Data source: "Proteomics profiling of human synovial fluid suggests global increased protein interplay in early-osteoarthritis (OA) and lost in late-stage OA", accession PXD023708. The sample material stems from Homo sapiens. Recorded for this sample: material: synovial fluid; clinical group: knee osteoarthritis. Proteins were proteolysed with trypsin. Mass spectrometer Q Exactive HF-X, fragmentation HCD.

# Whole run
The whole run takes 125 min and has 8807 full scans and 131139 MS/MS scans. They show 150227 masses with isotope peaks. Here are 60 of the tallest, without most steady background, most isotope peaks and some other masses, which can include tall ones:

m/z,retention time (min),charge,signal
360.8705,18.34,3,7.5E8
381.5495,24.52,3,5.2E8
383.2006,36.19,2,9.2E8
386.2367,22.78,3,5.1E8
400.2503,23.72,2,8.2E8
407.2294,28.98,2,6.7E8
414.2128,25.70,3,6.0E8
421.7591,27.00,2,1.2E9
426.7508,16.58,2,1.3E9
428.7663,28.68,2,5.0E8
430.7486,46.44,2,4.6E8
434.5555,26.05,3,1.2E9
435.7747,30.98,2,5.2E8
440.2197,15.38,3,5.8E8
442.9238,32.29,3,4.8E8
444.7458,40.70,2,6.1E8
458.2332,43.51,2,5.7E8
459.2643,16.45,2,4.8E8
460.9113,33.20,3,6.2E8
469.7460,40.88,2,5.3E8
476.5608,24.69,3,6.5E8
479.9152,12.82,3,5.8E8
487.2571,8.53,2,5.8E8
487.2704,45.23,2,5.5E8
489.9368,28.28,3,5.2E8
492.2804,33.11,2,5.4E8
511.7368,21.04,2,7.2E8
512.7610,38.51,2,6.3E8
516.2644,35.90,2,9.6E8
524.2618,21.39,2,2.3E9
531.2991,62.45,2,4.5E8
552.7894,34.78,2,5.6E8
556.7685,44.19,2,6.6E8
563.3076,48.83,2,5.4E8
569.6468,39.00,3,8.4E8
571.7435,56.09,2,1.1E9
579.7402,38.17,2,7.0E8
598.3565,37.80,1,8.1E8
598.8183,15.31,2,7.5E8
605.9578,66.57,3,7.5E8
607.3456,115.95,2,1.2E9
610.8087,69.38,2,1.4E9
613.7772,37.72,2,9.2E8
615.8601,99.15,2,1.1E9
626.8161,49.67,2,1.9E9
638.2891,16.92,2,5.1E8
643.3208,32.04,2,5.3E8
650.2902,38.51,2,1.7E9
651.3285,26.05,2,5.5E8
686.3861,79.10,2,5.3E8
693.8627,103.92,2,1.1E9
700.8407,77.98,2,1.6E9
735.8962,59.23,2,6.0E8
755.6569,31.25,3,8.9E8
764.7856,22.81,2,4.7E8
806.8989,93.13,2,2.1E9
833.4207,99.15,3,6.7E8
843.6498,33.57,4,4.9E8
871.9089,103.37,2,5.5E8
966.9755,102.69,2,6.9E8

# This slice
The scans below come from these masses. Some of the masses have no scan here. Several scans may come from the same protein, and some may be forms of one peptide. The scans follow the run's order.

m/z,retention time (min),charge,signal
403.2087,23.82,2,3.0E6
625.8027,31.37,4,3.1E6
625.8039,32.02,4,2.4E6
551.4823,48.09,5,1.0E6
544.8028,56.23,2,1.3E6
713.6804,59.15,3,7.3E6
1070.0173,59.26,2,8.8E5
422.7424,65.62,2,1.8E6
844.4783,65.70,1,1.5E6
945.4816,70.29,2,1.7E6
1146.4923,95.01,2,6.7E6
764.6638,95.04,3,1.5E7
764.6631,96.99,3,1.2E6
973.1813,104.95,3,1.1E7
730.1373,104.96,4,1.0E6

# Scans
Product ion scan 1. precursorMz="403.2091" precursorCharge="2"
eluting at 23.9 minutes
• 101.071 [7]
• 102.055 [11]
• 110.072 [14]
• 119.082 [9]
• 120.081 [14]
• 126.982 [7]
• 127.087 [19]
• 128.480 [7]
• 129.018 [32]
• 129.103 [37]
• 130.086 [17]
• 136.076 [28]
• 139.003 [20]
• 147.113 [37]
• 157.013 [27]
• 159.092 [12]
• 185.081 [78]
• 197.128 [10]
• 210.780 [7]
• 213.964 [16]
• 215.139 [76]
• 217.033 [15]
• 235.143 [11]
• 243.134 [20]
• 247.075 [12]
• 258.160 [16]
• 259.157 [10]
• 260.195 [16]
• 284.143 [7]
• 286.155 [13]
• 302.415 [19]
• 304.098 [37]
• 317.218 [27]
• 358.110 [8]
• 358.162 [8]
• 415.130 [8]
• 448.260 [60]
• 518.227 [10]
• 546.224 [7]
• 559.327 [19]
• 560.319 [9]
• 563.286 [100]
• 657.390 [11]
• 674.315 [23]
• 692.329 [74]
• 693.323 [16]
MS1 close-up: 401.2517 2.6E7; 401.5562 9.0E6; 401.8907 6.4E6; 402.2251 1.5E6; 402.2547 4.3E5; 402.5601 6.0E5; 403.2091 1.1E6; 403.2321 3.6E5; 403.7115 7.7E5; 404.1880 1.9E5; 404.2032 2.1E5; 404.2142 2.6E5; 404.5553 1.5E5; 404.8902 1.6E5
Match: LEDMGLK - 99%
Peak annotations:
• 101.071 [7] ?
• 102.055 [11] imm E
• 110.072 [14] ?
• 119.082 [9] ?
• 120.081 [14] ?
• 126.982 [7] ?
• 127.087 [19] ?
• 128.480 [7] ?
• 129.018 [32] ?
• 129.103 [37] y1-H2O
• 130.086 [17] y1-NH3
• 136.076 [28] ?
• 139.003 [20] ?
• 147.113 [37] y1
• 157.013 [27] ?
• 159.092 [12] ?
• 185.081 [78] ?
• 197.128 [10] ?
• 210.780 [7] ?
• 213.964 [16] ?
• 215.139 [76] a2
• 217.033 [15] ?
• 235.143 [11] ?
• 243.134 [20] b2
• 247.075 [12] int DM
• 258.160 [16] ?
• 259.157 [10] ?
• 260.195 [16] y2
• 284.143 [7] ?
• 286.155 [13] ?
• 302.415 [19] ?
• 304.098 [37] int DMG
• 317.218 [27] y3
• 358.110 [8] ?
• 358.162 [8] b3
• 415.130 [8] ?
• 448.260 [60] y4
• 518.227 [10] a5
• 546.224 [7] b5
• 559.327 [19] ?
• 560.319 [9] ?
• 563.286 [100] y5
• 657.390 [11] ?
• 674.315 [23] y6-H2O
• 692.329 [74] y6
• 693.323 [16] ?

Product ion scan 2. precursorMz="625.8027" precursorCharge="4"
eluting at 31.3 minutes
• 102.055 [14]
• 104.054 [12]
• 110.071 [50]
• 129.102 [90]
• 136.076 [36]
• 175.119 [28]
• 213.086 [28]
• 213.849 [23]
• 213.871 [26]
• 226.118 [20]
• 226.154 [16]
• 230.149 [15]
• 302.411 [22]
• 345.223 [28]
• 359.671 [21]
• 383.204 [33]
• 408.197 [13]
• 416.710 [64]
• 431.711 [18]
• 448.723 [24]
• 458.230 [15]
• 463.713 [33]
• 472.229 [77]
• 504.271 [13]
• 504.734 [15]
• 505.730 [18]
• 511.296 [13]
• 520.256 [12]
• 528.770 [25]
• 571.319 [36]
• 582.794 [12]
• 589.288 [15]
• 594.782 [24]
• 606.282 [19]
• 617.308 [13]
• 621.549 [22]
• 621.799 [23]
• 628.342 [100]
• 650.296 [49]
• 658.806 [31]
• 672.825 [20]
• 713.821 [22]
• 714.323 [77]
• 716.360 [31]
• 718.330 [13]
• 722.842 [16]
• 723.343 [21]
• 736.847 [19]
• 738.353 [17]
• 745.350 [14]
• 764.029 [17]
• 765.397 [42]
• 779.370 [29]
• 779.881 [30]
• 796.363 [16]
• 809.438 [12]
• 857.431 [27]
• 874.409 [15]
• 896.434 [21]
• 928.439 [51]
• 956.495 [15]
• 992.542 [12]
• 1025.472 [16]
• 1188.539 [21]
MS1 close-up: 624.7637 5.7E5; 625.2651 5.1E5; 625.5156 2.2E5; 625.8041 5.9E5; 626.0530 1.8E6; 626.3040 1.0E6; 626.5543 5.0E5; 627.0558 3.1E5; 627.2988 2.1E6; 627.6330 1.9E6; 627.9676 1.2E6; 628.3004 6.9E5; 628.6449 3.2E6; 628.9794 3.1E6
Match: KPK(+57.02)M(+15.99)C(+57.02)PQLQQYEMHGPEGLR - 70%
Peak annotations:
• 102.055 [14] imm E
• 104.054 [12] imm M
• 110.071 [50] imm H
• 129.102 [90] ?
• 136.076 [36] imm Y
• 175.119 [28] y1
• 213.086 [28] ?
• 213.849 [23] ?
• 213.871 [26] ?
• 226.118 [20] int PQ
• 226.154 [16] b2
• 230.149 [15] ?
• 302.411 [22] ?
• 345.223 [28] y3
• 359.671 [21] b5²⁺
• 383.204 [33] y7²⁺
• 408.197 [13] b6²⁺
• 416.710 [64] ?
• 431.711 [18] ?
• 448.723 [24] y8²⁺
• 458.230 [15] ?
• 463.713 [33] b7-NH3²⁺
• 472.229 [77] b7²⁺
• 504.271 [13] ?
• 504.734 [15] y9-NH3²⁺
• 505.730 [18] ?
• 511.296 [13] ?
• 520.256 [12] b8-NH3²⁺
• 528.770 [25] b8²⁺
• 571.319 [36] y5
• 582.794 [12] ?
• 589.288 [15] ?
• 594.782 [24] y10²⁺
• 606.282 [19] ?
• 617.308 [13] ?
• 621.549 [22] parent-NH3⁴⁺
• 621.799 [23] parent-NH3⁴⁺ M+1
• 628.342 [100] y6
• 650.296 [49] y11-NH3²⁺
• 658.806 [31] y11²⁺
• 672.825 [20] ?
• 713.821 [22] y12-H2O²⁺
• 714.323 [77] y12-NH3²⁺
• 716.360 [31] ?
• 718.330 [13] b5
• 722.842 [16] y12²⁺
• 723.343 [21] y12²⁺ M+1
• 736.847 [19] ?
• 738.353 [17] b11²⁺
• 745.350 [14] ?
• 764.029 [17] ?
• 765.397 [42] y7
• 779.370 [29] y13²⁺
• 779.881 [30] ?
• 796.363 [16] ?
• 809.438 [12] ?
• 857.431 [27] ?
• 874.409 [15] ?
• 896.434 [21] y8
• 928.439 [51] ?
• 956.495 [15] ?
• 992.542 [12] ?
• 1025.472 [16] y9
• 1188.539 [21] y10

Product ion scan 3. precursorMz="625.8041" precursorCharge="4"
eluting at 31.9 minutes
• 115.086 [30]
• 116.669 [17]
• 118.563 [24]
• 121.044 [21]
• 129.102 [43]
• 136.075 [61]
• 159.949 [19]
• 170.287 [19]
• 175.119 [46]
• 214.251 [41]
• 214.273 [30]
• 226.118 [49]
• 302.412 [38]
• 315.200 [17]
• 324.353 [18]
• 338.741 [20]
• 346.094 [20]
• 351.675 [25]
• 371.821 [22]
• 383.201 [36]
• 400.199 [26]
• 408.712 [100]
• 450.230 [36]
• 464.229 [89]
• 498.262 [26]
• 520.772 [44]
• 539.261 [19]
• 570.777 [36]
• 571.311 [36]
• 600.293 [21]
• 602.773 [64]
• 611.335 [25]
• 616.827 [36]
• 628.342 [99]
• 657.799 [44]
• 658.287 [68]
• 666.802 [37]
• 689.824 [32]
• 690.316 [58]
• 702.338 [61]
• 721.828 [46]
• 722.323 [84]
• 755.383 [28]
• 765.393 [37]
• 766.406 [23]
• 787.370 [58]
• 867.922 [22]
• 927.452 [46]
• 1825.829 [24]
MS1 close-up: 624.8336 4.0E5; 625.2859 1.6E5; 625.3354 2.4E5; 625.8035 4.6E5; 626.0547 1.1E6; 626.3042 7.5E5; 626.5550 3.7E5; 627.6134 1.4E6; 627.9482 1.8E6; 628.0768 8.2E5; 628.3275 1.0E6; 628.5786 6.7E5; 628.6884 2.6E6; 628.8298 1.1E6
Match: KPK(+57.02)MC(+57.02)PQLQQYEM(+15.99)HGPEGLR - 65%
Peak annotations:
• 115.086 [30] ?
• 116.669 [17] ?
• 118.563 [24] ?
• 121.044 [21] ?
• 129.102 [43] ?
• 136.075 [61] imm Y
• 159.949 [19] ?
• 170.287 [19] ?
• 175.119 [46] y1
• 214.251 [41] ?
• 214.273 [30] ?
• 226.118 [49] int PQ
• 302.412 [38] ?
• 315.200 [17] ?
• 324.353 [18] ?
• 338.741 [20] ?
• 346.094 [20] ?
• 351.675 [25] b5²⁺
• 371.821 [22] ?
• 383.201 [36] y7²⁺
• 400.199 [26] b6²⁺
• 408.712 [100] ?
• 450.230 [36] ?
• 464.229 [89] b7²⁺
• 498.262 [26] ?
• 520.772 [44] b8²⁺
• 539.261 [19] ?
• 570.777 [36] y10-CH4SO²⁺
• 571.311 [36] y5
• 600.293 [21] y15³⁺
• 602.773 [64] y10²⁺
• 611.335 [25] ?
• 616.827 [36] ?
• 628.342 [99] y6
• 657.799 [44] y11-H2O²⁺
• 658.287 [68] y11-NH3²⁺
• 666.802 [37] y11²⁺
• 689.824 [32] ?
• 690.316 [58] ?
• 702.338 [61] b5
• 721.828 [46] y12-H2O²⁺
• 722.323 [84] y12-NH3²⁺
• 755.383 [28] ?
• 765.393 [37] y7
• 766.406 [23] ?
• 787.370 [58] y13²⁺
• 867.922 [22] ?
• 927.452 [46] b7
• 1825.829 [24] ?

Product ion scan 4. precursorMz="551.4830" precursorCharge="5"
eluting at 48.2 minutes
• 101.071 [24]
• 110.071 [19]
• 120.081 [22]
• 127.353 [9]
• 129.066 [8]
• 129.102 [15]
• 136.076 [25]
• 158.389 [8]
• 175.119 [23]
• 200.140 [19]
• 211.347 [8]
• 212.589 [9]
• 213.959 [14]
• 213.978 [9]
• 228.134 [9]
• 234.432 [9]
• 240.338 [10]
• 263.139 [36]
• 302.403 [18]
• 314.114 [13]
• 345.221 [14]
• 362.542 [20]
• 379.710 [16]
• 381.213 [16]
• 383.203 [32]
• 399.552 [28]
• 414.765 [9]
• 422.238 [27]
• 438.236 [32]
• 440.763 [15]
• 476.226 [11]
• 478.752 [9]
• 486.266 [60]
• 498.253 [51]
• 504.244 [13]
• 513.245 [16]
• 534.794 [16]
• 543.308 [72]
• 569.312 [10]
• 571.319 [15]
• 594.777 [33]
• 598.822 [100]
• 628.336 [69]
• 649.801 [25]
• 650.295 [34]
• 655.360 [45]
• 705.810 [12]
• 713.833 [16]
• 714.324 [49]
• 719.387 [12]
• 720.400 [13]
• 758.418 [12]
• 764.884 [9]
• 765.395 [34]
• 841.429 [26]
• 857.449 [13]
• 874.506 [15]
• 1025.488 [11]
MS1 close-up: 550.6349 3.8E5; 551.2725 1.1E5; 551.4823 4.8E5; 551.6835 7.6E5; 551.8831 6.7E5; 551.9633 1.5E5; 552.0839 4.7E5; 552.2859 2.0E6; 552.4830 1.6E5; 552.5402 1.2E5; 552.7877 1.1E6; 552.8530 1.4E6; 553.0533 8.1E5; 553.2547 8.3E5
Match: IRKPK(+57.02)MC(+57.02)PQLQQYEMHGPEGLR - 35%; alternatively IRK(+57.02)PKMC(+57.02)PQLQQYEMHGPEGLR - 35%
The site of the modification is ambiguous.
Peak annotations under the best match:
• 101.071 [24] imm Q
• 110.071 [19] imm H
• 120.081 [22] ?
• 127.353 [9] ?
• 129.066 [8] ?
• 129.102 [15] ?
• 136.076 [25] imm Y
• 158.389 [8] ?
• 175.119 [23] y1
• 200.140 [19] ?
• 211.347 [8] ?
• 212.589 [9] ?
• 213.959 [14] ?
• 213.978 [9] ?
• 228.134 [9] ?
• 234.432 [9] ?
• 240.338 [10] ?
• 263.139 [36] ?
• 302.403 [18] ?
• 314.114 [13] ?
• 345.221 [14] y3
• 362.542 [20] ?
• 379.710 [16] ?
• 381.213 [16] ?
• 383.203 [32] y7²⁺
• 399.552 [28] b9³⁺
• 414.765 [9] ?
• 422.238 [27] ?
• 438.236 [32] ?
• 440.763 [15] ?
• 476.226 [11] ?
• 478.752 [9] ?
• 486.266 [60] b7²⁺
• 498.253 [51] ?
• 504.244 [13] y9-H2O²⁺
• 513.245 [16] y9²⁺
• 534.794 [16] b8²⁺
• 543.308 [72] ?
• 569.312 [10] ?
• 571.319 [15] y5
• 594.777 [33] y10²⁺
• 598.822 [100] b9²⁺
• 628.336 [69] y6
• 649.801 [25] y11-H2O²⁺
• 650.295 [34] y11-NH3²⁺
• 655.360 [45] b10²⁺
• 705.810 [12] ?
• 713.833 [16] y12-H2O²⁺
• 714.324 [49] y12-NH3²⁺
• 719.387 [12] b11²⁺
• 720.400 [13] ?
• 758.418 [12] ?
• 764.884 [9] ?
• 765.395 [34] y7
• 841.429 [26] ?
• 857.449 [13] ?
• 874.506 [15] ?
• 1025.488 [11] y9

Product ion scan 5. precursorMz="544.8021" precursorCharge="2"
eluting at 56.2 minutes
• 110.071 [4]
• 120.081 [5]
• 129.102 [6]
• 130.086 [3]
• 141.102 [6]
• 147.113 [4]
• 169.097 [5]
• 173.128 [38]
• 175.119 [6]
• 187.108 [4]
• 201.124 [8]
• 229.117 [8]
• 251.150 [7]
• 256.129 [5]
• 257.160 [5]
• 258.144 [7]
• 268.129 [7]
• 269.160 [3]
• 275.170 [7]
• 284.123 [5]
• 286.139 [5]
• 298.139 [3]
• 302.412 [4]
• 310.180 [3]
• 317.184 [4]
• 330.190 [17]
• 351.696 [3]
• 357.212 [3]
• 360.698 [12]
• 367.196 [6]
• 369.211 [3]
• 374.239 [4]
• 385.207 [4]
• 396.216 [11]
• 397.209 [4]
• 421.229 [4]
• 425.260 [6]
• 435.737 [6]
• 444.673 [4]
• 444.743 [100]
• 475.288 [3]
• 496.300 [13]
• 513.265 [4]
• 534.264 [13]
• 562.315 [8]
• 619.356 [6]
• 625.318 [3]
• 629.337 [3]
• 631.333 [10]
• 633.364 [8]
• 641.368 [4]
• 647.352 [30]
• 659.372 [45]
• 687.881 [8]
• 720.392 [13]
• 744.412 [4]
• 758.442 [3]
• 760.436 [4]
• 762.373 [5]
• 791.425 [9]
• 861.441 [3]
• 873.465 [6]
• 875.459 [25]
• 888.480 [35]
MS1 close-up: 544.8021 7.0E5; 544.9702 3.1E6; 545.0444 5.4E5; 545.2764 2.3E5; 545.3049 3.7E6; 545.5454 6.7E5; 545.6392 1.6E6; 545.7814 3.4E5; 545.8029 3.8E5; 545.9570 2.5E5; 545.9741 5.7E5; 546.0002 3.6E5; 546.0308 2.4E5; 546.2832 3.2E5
Match: SLPASHAHLR - 99%
Peak annotations:
• 110.071 [4] imm H
• 120.081 [5] ?
• 129.102 [6] ?
• 130.086 [3] ?
• 141.102 [6] int PA-CO
• 147.113 [4] ?
• 169.097 [5] int PA
• 173.128 [38] a2
• 175.119 [6] y1
• 187.108 [4] ?
• 201.124 [8] b2
• 229.117 [8] ?
• 251.150 [7] int HL
• 256.129 [5] int PAS
• 257.160 [5] ?
• 258.144 [7] ?
• 268.129 [7] ?
• 269.160 [3] ?
• 275.170 [7] ?
• 284.123 [5] ?
• 286.139 [5] ?
• 298.139 [3] ?
• 302.412 [4] ?
• 310.180 [3] ?
• 317.184 [4] y5²⁺
• 330.190 [17] ?
• 351.696 [3] y6-H2O²⁺
• 357.212 [3] ?
• 360.698 [12] y6²⁺
• 367.196 [6] ?
• 369.211 [3] b4
• 374.239 [4] ?
• 385.207 [4] ?
• 396.216 [11] y7²⁺
• 397.209 [4] ?
• 421.229 [4] ?
• 425.260 [6] y3
• 435.737 [6] y8-H2O²⁺
• 444.673 [4] ?
• 444.743 [100] y8²⁺
• 475.288 [3] ?
• 496.300 [13] y4
• 513.265 [4] ?
• 534.264 [13] ?
• 562.315 [8] ?
• 619.356 [6] ?
• 625.318 [3] ?
• 629.337 [3] ?
• 631.333 [10] ?
• 633.364 [8] y5
• 641.368 [4] ?
• 647.352 [30] ?
• 659.372 [45] ?
• 687.881 [8] ?
• 720.392 [13] y6
• 744.412 [4] ?
• 758.442 [3] ?
• 760.436 [4] ?
• 762.373 [5] ?
• 791.425 [9] y7
• 861.441 [3] ?
• 873.465 [6] ?
• 875.459 [25] ?
• 888.480 [35] y8

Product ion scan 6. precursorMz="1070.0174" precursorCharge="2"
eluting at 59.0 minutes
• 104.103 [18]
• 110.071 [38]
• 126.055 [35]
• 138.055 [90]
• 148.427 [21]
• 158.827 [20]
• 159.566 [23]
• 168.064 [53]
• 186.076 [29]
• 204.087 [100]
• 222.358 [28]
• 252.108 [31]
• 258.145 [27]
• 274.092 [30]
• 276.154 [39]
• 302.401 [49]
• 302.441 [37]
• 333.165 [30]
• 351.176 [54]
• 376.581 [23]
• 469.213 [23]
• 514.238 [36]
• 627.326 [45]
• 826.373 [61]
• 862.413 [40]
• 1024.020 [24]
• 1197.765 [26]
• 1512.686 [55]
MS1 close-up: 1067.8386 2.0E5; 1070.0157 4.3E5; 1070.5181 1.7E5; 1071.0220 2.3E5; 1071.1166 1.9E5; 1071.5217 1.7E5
Match: HNVYIN(+0.98)GITYTPVSSTN(+0.98)EK - 70%
Peak annotations:
• 104.103 [18] ?
• 110.071 [38] imm H
• 126.055 [35] ?
• 138.055 [90] ?
• 148.427 [21] ?
• 158.827 [20] ?
• 159.566 [23] ?
• 168.064 [53] ?
• 186.076 [29] ?
• 204.087 [100] ?
• 222.358 [28] ?
• 252.108 [31] b2
• 258.145 [27] y2-H2O
• 274.092 [30] ?
• 276.154 [39] y2
• 302.401 [49] ?
• 302.441 [37] ?
• 333.165 [30] b3-H2O
• 351.176 [54] b3
• 376.581 [23] ?
• 469.213 [23] ?
• 514.238 [36] b4
• 627.326 [45] b5
• 826.373 [61] ?
• 862.413 [40] y8
• 1024.020 [24] ?
• 1197.765 [26] ?
• 1512.686 [55] y14

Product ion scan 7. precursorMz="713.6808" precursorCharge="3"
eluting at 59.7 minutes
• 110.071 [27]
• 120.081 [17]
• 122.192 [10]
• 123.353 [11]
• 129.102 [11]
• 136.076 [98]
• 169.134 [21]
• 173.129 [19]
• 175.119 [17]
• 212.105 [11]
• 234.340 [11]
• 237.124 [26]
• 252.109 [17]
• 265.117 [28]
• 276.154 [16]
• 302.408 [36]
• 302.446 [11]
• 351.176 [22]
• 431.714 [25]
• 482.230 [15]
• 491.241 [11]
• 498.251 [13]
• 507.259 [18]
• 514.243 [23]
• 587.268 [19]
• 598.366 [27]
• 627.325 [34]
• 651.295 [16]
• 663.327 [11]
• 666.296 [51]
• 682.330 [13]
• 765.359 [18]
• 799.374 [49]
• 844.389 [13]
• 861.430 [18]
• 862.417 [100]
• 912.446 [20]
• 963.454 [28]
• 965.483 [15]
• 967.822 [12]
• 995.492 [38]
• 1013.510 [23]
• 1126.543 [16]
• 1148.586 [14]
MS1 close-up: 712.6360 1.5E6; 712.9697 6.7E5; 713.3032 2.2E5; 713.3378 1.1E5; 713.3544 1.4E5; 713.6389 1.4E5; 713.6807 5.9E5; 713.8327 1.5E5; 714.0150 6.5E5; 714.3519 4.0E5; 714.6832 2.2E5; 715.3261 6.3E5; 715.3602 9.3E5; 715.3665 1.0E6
Match: HNVYIN(+0.98)GITYTPVSSTN(+0.98)EK - 95%
Peak annotations:
• 110.071 [27] imm H
• 120.081 [17] ?
• 122.192 [10] ?
• 123.353 [11] ?
• 129.102 [11] y1-H2O
• 136.076 [98] imm Y
• 169.134 [21] ?
• 173.129 [19] ?
• 175.119 [17] ?
• 212.105 [11] ?
• 234.340 [11] ?
• 237.124 [26] int TY-CO
• 252.109 [17] b2
• 265.117 [28] int TY
• 276.154 [16] y2
• 302.408 [36] ?
• 302.446 [11] ?
• 351.176 [22] b3
• 431.714 [25] y8²⁺
• 482.230 [15] y9²⁺
• 491.241 [11] ?
• 498.251 [13] b9-H2O²⁺
• 507.259 [18] b9²⁺
• 514.243 [23] b4
• 587.268 [19] int PVSSTN(+0.98)
• 598.366 [27] ?
• 627.325 [34] b5
• 651.295 [16] ?
• 663.327 [11] ?
• 666.296 [51] y6
• 682.330 [13] ?
• 765.359 [18] y7
• 799.374 [49] b7
• 844.389 [13] y8-H2O
• 861.430 [18] ?
• 862.417 [100] y8
• 912.446 [20] b8
• 963.454 [28] y9
• 965.483 [15] ?
• 967.822 [12] ?
• 995.492 [38] b9-H2O
• 1013.510 [23] b9
• 1126.543 [16] y10
• 1148.586 [14] ?

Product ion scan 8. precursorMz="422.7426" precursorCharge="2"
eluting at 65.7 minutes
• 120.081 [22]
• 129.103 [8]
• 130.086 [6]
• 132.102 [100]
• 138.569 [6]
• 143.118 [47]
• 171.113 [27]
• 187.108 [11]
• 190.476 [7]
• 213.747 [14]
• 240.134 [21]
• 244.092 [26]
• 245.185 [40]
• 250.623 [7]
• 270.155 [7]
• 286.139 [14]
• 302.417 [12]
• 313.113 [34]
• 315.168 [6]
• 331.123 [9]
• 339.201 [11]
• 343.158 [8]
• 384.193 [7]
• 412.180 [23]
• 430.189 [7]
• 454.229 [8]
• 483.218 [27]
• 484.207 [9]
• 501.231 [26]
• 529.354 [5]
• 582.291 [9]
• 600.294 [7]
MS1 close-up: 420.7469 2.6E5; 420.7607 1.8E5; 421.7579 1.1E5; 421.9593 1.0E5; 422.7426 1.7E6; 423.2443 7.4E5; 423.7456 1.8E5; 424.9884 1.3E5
Match: AVDQSVLL - 98%
Peak annotations:
• 120.081 [22] ?
• 129.103 [8] ?
• 130.086 [6] ?
• 132.102 [100] y1
• 138.569 [6] ?
• 143.118 [47] a2
• 171.113 [27] b2
• 187.108 [11] int SV
• 190.476 [7] ?
• 213.747 [14] ?
• 240.134 [21] ?
• 244.092 [26] int DQ
• 245.185 [40] y2
• 250.623 [7] ?
• 270.155 [7] ?
• 286.139 [14] b3
• 302.417 [12] ?
• 313.113 [34] int DQS-H2O
• 315.168 [6] int QSV
• 331.123 [9] int DQS
• 339.201 [11] ?
• 343.158 [8] int VDQ
• 384.193 [7] ?
• 412.180 [23] ?
• 430.189 [7] int VDQS
• 454.229 [8] ?
• 483.218 [27] b5-H2O
• 484.207 [9] b5-NH3
• 501.231 [26] b5
• 529.354 [5] ?
• 582.291 [9] b6-H2O
• 600.294 [7] b6

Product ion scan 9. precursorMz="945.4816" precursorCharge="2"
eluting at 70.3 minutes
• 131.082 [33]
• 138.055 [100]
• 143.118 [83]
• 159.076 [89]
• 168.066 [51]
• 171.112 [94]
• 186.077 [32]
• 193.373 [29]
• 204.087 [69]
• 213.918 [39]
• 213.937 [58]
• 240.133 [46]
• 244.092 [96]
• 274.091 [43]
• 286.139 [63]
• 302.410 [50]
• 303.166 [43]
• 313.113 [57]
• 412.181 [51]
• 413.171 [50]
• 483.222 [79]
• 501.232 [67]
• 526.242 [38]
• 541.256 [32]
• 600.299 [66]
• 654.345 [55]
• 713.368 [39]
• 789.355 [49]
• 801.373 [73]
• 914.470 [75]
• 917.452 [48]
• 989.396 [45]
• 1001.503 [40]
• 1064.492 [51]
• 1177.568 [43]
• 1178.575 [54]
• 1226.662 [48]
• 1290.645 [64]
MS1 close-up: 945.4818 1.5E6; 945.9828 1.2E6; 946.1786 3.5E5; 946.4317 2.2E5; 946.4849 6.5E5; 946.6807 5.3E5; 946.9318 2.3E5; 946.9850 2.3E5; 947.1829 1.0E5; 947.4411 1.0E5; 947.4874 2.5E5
Compared with scan 8, this peptide measures about 1045.48 Da heavier. Recurring here: that scan's b2, b3, b5 and b6. Moved by the same mass: scan 8's y1 to 1177.568 (y11 here), y2 to 1290.645 (y12 here).
Match: AVDQSVLLM(+15.99)KPDAELSAS - 90%
Peak annotations:
• 131.082 [33] ?
• 138.055 [100] ?
• 143.118 [83] a2
• 159.076 [89] y2-H2O
• 168.066 [51] ?
• 171.112 [94] b2
• 186.077 [32] ?
• 193.373 [29] ?
• 204.087 [69] ?
• 213.918 [39] ?
• 213.937 [58] ?
• 240.133 [46] ?
• 244.092 [96] ?
• 274.091 [43] ?
• 286.139 [63] b3
• 302.410 [50] ?
• 303.166 [43] ?
• 313.113 [57] ?
• 412.181 [51] ?
• 413.171 [50] ?
• 483.222 [79] b5-H2O
• 501.232 [67] b5
• 526.242 [38] ?
• 541.256 [32] ?
• 600.299 [66] b6
• 654.345 [55] ?
• 713.368 [39] ?
• 789.355 [49] y8
• 801.373 [73] ?
• 914.470 [75] ?
• 917.452 [48] y9
• 989.396 [45] ?
• 1001.503 [40] ?
• 1064.492 [51] y10
• 1177.568 [43] y11
• 1178.575 [54] y11 M+1
• 1226.662 [48] y12-CH4SO
• 1290.645 [64] y12

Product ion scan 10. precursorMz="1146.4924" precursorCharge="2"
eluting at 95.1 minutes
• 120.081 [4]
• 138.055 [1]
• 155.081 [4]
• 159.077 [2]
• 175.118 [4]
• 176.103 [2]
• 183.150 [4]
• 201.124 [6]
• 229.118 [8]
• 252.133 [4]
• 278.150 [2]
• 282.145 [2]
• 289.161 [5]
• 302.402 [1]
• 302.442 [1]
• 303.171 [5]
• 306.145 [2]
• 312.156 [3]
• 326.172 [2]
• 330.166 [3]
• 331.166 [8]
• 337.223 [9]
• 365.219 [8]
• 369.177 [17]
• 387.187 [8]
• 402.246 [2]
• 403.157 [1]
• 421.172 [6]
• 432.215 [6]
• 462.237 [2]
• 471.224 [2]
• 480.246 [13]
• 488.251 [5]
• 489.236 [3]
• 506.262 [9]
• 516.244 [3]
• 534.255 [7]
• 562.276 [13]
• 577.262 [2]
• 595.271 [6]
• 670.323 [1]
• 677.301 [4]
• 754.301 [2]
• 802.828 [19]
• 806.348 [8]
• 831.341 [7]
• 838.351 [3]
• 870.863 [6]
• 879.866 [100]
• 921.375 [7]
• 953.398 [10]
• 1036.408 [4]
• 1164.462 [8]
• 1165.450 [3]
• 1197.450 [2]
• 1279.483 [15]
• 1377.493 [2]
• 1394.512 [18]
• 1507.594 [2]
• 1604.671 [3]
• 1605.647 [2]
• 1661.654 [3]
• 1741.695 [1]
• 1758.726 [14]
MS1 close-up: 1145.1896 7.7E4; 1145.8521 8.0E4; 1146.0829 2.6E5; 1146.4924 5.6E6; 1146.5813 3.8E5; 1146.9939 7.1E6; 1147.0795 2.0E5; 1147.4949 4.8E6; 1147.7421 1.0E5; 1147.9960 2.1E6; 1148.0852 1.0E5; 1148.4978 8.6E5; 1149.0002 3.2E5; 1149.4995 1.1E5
Match: DLTGFPGPLN(+0.98)DQDN(+0.98)EDC(+57.02)INR - 99%
Peak annotations:
• 120.081 [4] imm F
• 138.055 [1] ?
• 155.081 [4] int PG
• 159.077 [2] int TG
• 175.118 [4] y1
• 176.103 [2] ?
• 183.150 [4] ?
• 201.124 [6] a2
• 229.118 [8] b2
• 252.133 [4] int PGP
• 278.150 [2] ?
• 282.145 [2] ?
• 289.161 [5] y2
• 302.402 [1] ?
• 302.442 [1] ?
• 303.171 [5] ?
• 306.145 [2] int TGF
• 312.156 [3] b3-H2O
• 326.172 [2] int PLN(+0.98)
• 330.166 [3] b3
• 331.166 [8] ?
• 337.223 [9] ?
• 365.219 [8] int PGPL
• 369.177 [17] b4-H2O
• 387.187 [8] b4
• 402.246 [2] y3
• 403.157 [1] ?
• 421.172 [6] ?
• 432.215 [6] ?
• 462.237 [2] ?
• 471.224 [2] ?
• 480.246 [13] int PGPLN(+0.98)
• 488.251 [5] ?
• 489.236 [3] ?
• 506.262 [9] a5
• 516.244 [3] b5-H2O
• 534.255 [7] b5
• 562.276 [13] y4
• 577.262 [2] ?
• 595.271 [6] int PGPLN(+0.98)D
• 670.323 [1] b7-H2O
• 677.301 [4] y5
• 754.301 [2] y12²⁺
• 802.828 [19] y13²⁺
• 806.348 [8] y6
• 831.341 [7] y14²⁺
• 838.351 [3] ?
• 870.863 [6] y15-H2O²⁺
• 879.866 [100] y15²⁺
• 921.375 [7] y7
• 953.398 [10] y16²⁺
• 1036.408 [4] y8
• 1164.462 [8] y9
• 1165.450 [3] ?
• 1197.450 [2] ?
• 1279.483 [15] y10
• 1377.493 [2] y11-NH3
• 1394.512 [18] y11
• 1507.594 [2] y12
• 1604.671 [3] ?
• 1605.647 [2] ?
• 1661.654 [3] ?
• 1741.695 [1] y15-NH3
• 1758.726 [14] y15

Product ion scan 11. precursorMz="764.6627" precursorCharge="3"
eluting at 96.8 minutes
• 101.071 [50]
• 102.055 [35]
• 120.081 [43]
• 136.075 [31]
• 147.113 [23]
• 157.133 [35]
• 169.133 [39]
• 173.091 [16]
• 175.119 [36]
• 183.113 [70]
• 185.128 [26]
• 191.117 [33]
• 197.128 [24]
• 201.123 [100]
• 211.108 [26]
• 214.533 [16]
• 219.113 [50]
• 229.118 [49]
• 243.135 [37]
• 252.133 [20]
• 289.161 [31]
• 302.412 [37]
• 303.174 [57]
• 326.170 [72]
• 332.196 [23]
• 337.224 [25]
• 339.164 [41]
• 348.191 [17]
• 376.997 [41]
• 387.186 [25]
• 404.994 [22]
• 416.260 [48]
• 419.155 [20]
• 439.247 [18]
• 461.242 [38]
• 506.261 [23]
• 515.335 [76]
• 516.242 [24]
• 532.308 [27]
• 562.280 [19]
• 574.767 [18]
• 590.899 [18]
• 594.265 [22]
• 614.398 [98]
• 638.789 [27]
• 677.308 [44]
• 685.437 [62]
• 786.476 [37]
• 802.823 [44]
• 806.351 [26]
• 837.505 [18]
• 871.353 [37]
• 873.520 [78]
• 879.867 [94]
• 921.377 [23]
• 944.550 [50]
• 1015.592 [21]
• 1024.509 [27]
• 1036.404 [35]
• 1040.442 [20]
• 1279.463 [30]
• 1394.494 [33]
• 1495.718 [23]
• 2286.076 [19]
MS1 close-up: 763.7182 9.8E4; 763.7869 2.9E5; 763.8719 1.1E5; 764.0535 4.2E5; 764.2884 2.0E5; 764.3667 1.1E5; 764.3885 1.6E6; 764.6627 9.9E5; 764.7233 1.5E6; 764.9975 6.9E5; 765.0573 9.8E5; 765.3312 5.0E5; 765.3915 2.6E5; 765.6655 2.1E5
The same neutral mass as scan 10, at another charge, but 2 min later. Shared peaks include scan 10's y5, y6, y7, y8, y10, y11, y13²⁺ and y15²⁺.
Match: DLTGFPGPLN(+0.98)DQDN(+0.98)EDC(+57.02)INR - 85%; alternatively DLTGFPGPLNDQ(+0.98)DN(+0.98)EDC(+57.02)INR - 10%
The site of the modification is ambiguous.
Peak annotations under the best match:
• 101.071 [50] imm Q
• 102.055 [35] imm E
• 120.081 [43] imm F
• 136.075 [31] ?
• 147.113 [23] ?
• 157.133 [35] ?
• 169.133 [39] ?
• 173.091 [16] ?
• 175.119 [36] y1
• 183.113 [70] ?
• 185.128 [26] ?
• 191.117 [33] ?
• 197.128 [24] ?
• 201.123 [100] a2
• 211.108 [26] b2-H2O
• 214.533 [16] ?
• 219.113 [50] ?
• 229.118 [49] b2
• 243.135 [37] ?
• 252.133 [20] int PGP
• 289.161 [31] y2
• 302.412 [37] ?
• 303.174 [57] ?
• 326.170 [72] int PLN(+0.98)
• 332.196 [23] ?
• 337.224 [25] ?
• 339.164 [41] ?
• 348.191 [17] ?
• 376.997 [41] ?
• 387.186 [25] b4
• 404.994 [22] ?
• 416.260 [48] ?
• 419.155 [20] ?
• 439.247 [18] ?
• 461.242 [38] ?
• 506.261 [23] ?
• 515.335 [76] ?
• 516.242 [24] b5-H2O
• 532.308 [27] ?
• 562.280 [19] y4
• 574.767 [18] ?
• 590.899 [18] ?
• 594.265 [22] ?
• 614.398 [98] ?
• 638.789 [27] ?
• 677.308 [44] y5
• 685.437 [62] ?
• 786.476 [37] ?
• 802.823 [44] y13²⁺
• 806.351 [26] y6
• 837.505 [18] ?
• 871.353 [37] y15-NH3²⁺
• 873.520 [78] ?
• 879.867 [94] y15²⁺
• 921.377 [23] y7
• 944.550 [50] ?
• 1015.592 [21] ?
• 1024.509 [27] ?
• 1036.404 [35] y8
• 1040.442 [20] ?
• 1279.463 [30] y10
• 1394.494 [33] y11
• 1495.718 [23] ?
• 2286.076 [19] ?

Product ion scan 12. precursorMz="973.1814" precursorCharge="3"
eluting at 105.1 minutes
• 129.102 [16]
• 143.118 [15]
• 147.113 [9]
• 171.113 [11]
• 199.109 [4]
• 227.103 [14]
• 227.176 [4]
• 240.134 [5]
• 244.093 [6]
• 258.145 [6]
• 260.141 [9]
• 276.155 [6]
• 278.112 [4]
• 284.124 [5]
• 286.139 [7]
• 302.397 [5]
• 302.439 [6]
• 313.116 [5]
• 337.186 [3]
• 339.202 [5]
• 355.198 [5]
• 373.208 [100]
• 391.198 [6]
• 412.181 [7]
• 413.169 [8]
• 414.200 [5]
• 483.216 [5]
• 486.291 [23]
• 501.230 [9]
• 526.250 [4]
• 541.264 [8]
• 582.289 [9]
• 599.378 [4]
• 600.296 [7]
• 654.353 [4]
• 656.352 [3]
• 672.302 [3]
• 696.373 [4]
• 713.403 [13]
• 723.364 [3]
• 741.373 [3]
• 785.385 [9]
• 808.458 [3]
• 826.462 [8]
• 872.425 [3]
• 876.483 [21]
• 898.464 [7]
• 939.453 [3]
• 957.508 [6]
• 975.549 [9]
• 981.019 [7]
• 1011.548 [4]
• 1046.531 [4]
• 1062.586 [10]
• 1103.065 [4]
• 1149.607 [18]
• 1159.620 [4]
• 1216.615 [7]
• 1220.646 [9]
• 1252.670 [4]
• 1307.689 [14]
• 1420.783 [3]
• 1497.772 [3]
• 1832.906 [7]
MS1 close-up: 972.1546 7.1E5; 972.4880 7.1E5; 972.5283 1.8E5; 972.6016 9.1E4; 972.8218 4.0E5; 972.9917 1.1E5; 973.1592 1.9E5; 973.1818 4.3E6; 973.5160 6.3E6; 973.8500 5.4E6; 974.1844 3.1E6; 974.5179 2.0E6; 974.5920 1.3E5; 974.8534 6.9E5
Against scan 8, the neutral mass is about 2073.05 Da heavier. Recurring here: that scan's b2, b3, b5 and b6.
Match: AVDQSVLLMKPDAELSASSVYNLLPEK - 99%
Peak annotations:
• 129.102 [16] y1-H2O
• 143.118 [15] a2
• 147.113 [9] y1
• 171.113 [11] b2
• 199.109 [4] int PE-CO
• 227.103 [14] int PE
• 227.176 [4] int LL
• 240.134 [5] ?
• 244.093 [6] int DQ
• 258.145 [6] a3
• 260.141 [9] int MK
• 276.155 [6] y2
• 278.112 [4] int YN
• 284.124 [5] int PDA
• 286.139 [7] b3
• 302.397 [5] ?
• 302.439 [6] ?
• 313.116 [5] ?
• 337.186 [3] ?
• 339.202 [5] ?
• 355.198 [5] y3-H2O
• 373.208 [100] y3
• 391.198 [6] int YNL
• 412.181 [7] ?
• 413.169 [8] int PDAE
• 414.200 [5] b4
• 483.216 [5] b5-H2O
• 486.291 [23] y4
• 501.230 [9] b5
• 526.250 [4] int PDAEL
• 541.264 [8] ?
• 582.289 [9] b6-H2O
• 599.378 [4] y5
• 600.296 [7] b6
• 654.353 [4] y12²⁺
• 656.352 [3] ?
• 672.302 [3] ?
• 696.373 [4] ?
• 713.403 [13] ?
• 723.364 [3] ?
• 741.373 [3] ?
• 785.385 [9] ?
• 808.458 [3] b8-H2O
• 826.462 [8] b8
• 872.425 [3] ?
• 876.483 [21] y7
• 898.464 [7] ?
• 939.453 [3] ?
• 957.508 [6] b9
• 975.549 [9] y8
• 981.019 [7] y18²⁺
• 1011.548 [4] ?
• 1046.531 [4] y19²⁺
• 1062.586 [10] y9
• 1103.065 [4] b21²⁺
• 1149.607 [18] y10
• 1159.620 [4] y21²⁺
• 1216.615 [7] b23²⁺
• 1220.646 [9] y11
• 1252.670 [4] y23²⁺
• 1307.689 [14] y12
• 1420.783 [3] y13
• 1497.772 [3] b14
• 1832.906 [7] y17

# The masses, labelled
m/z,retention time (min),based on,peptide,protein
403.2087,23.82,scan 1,LEDMGLK,A2M
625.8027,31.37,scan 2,KPK(+57.02)M(+15.99)C(+57.02)PQLQQYEMHGPEGLR (uncertain),"A2M, if the peptide is right"
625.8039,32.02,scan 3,KPK(+57.02)MC(+57.02)PQLQQYEM(+15.99)HGPEGLR (uncertain),"A2M, if the peptide is right"
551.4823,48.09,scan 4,IRKPK(+57.02)MC(+57.02)PQLQQYEMHGPEGLR (only a guess),"A2M, if the peptide is right"
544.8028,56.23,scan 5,SLPASHAHLR,A2M
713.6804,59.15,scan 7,HNVYIN(+0.98)GITYTPVSSTN(+0.98)EK,A2M
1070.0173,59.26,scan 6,HNVYIN(+0.98)GITYTPVSSTN(+0.98)EK (uncertain),"A2M, if the peptide is right"
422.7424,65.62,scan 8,AVDQSVLL,A2M (or a close relative)
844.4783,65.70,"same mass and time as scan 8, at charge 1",AVDQSVLL,A2M (or a close relative)
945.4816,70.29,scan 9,AVDQSVLLM(+15.99)KPDAELSAS,A2M
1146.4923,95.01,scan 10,DLTGFPGPLN(+0.98)DQDN(+0.98)EDC(+57.02)INR,A2M
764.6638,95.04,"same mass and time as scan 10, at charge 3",DLTGFPGPLN(+0.98)DQDN(+0.98)EDC(+57.02)INR,A2M
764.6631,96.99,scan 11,DLTGFPGPLN(+0.98)DQDN(+0.98)EDC(+57.02)INR (site uncertain),A2M
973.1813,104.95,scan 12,AVDQSVLLMKPDAELSASSVYNLLPEK,A2M
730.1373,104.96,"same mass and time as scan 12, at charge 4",AVDQSVLLMKPDAELSASSVYNLLPEK,A2M

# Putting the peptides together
- Scans 1, 5, 7, 8, 9, 10, 11 and 12: 7 peptides of Alpha-2-macroglobulin (A2M, P01023). These scans cover residues 577-586, 599-664 and 670-676 of its 1474 residues. 1 of the peptides could also come from a close relative. Scans 2, 3, 4 and 6 may belong here too.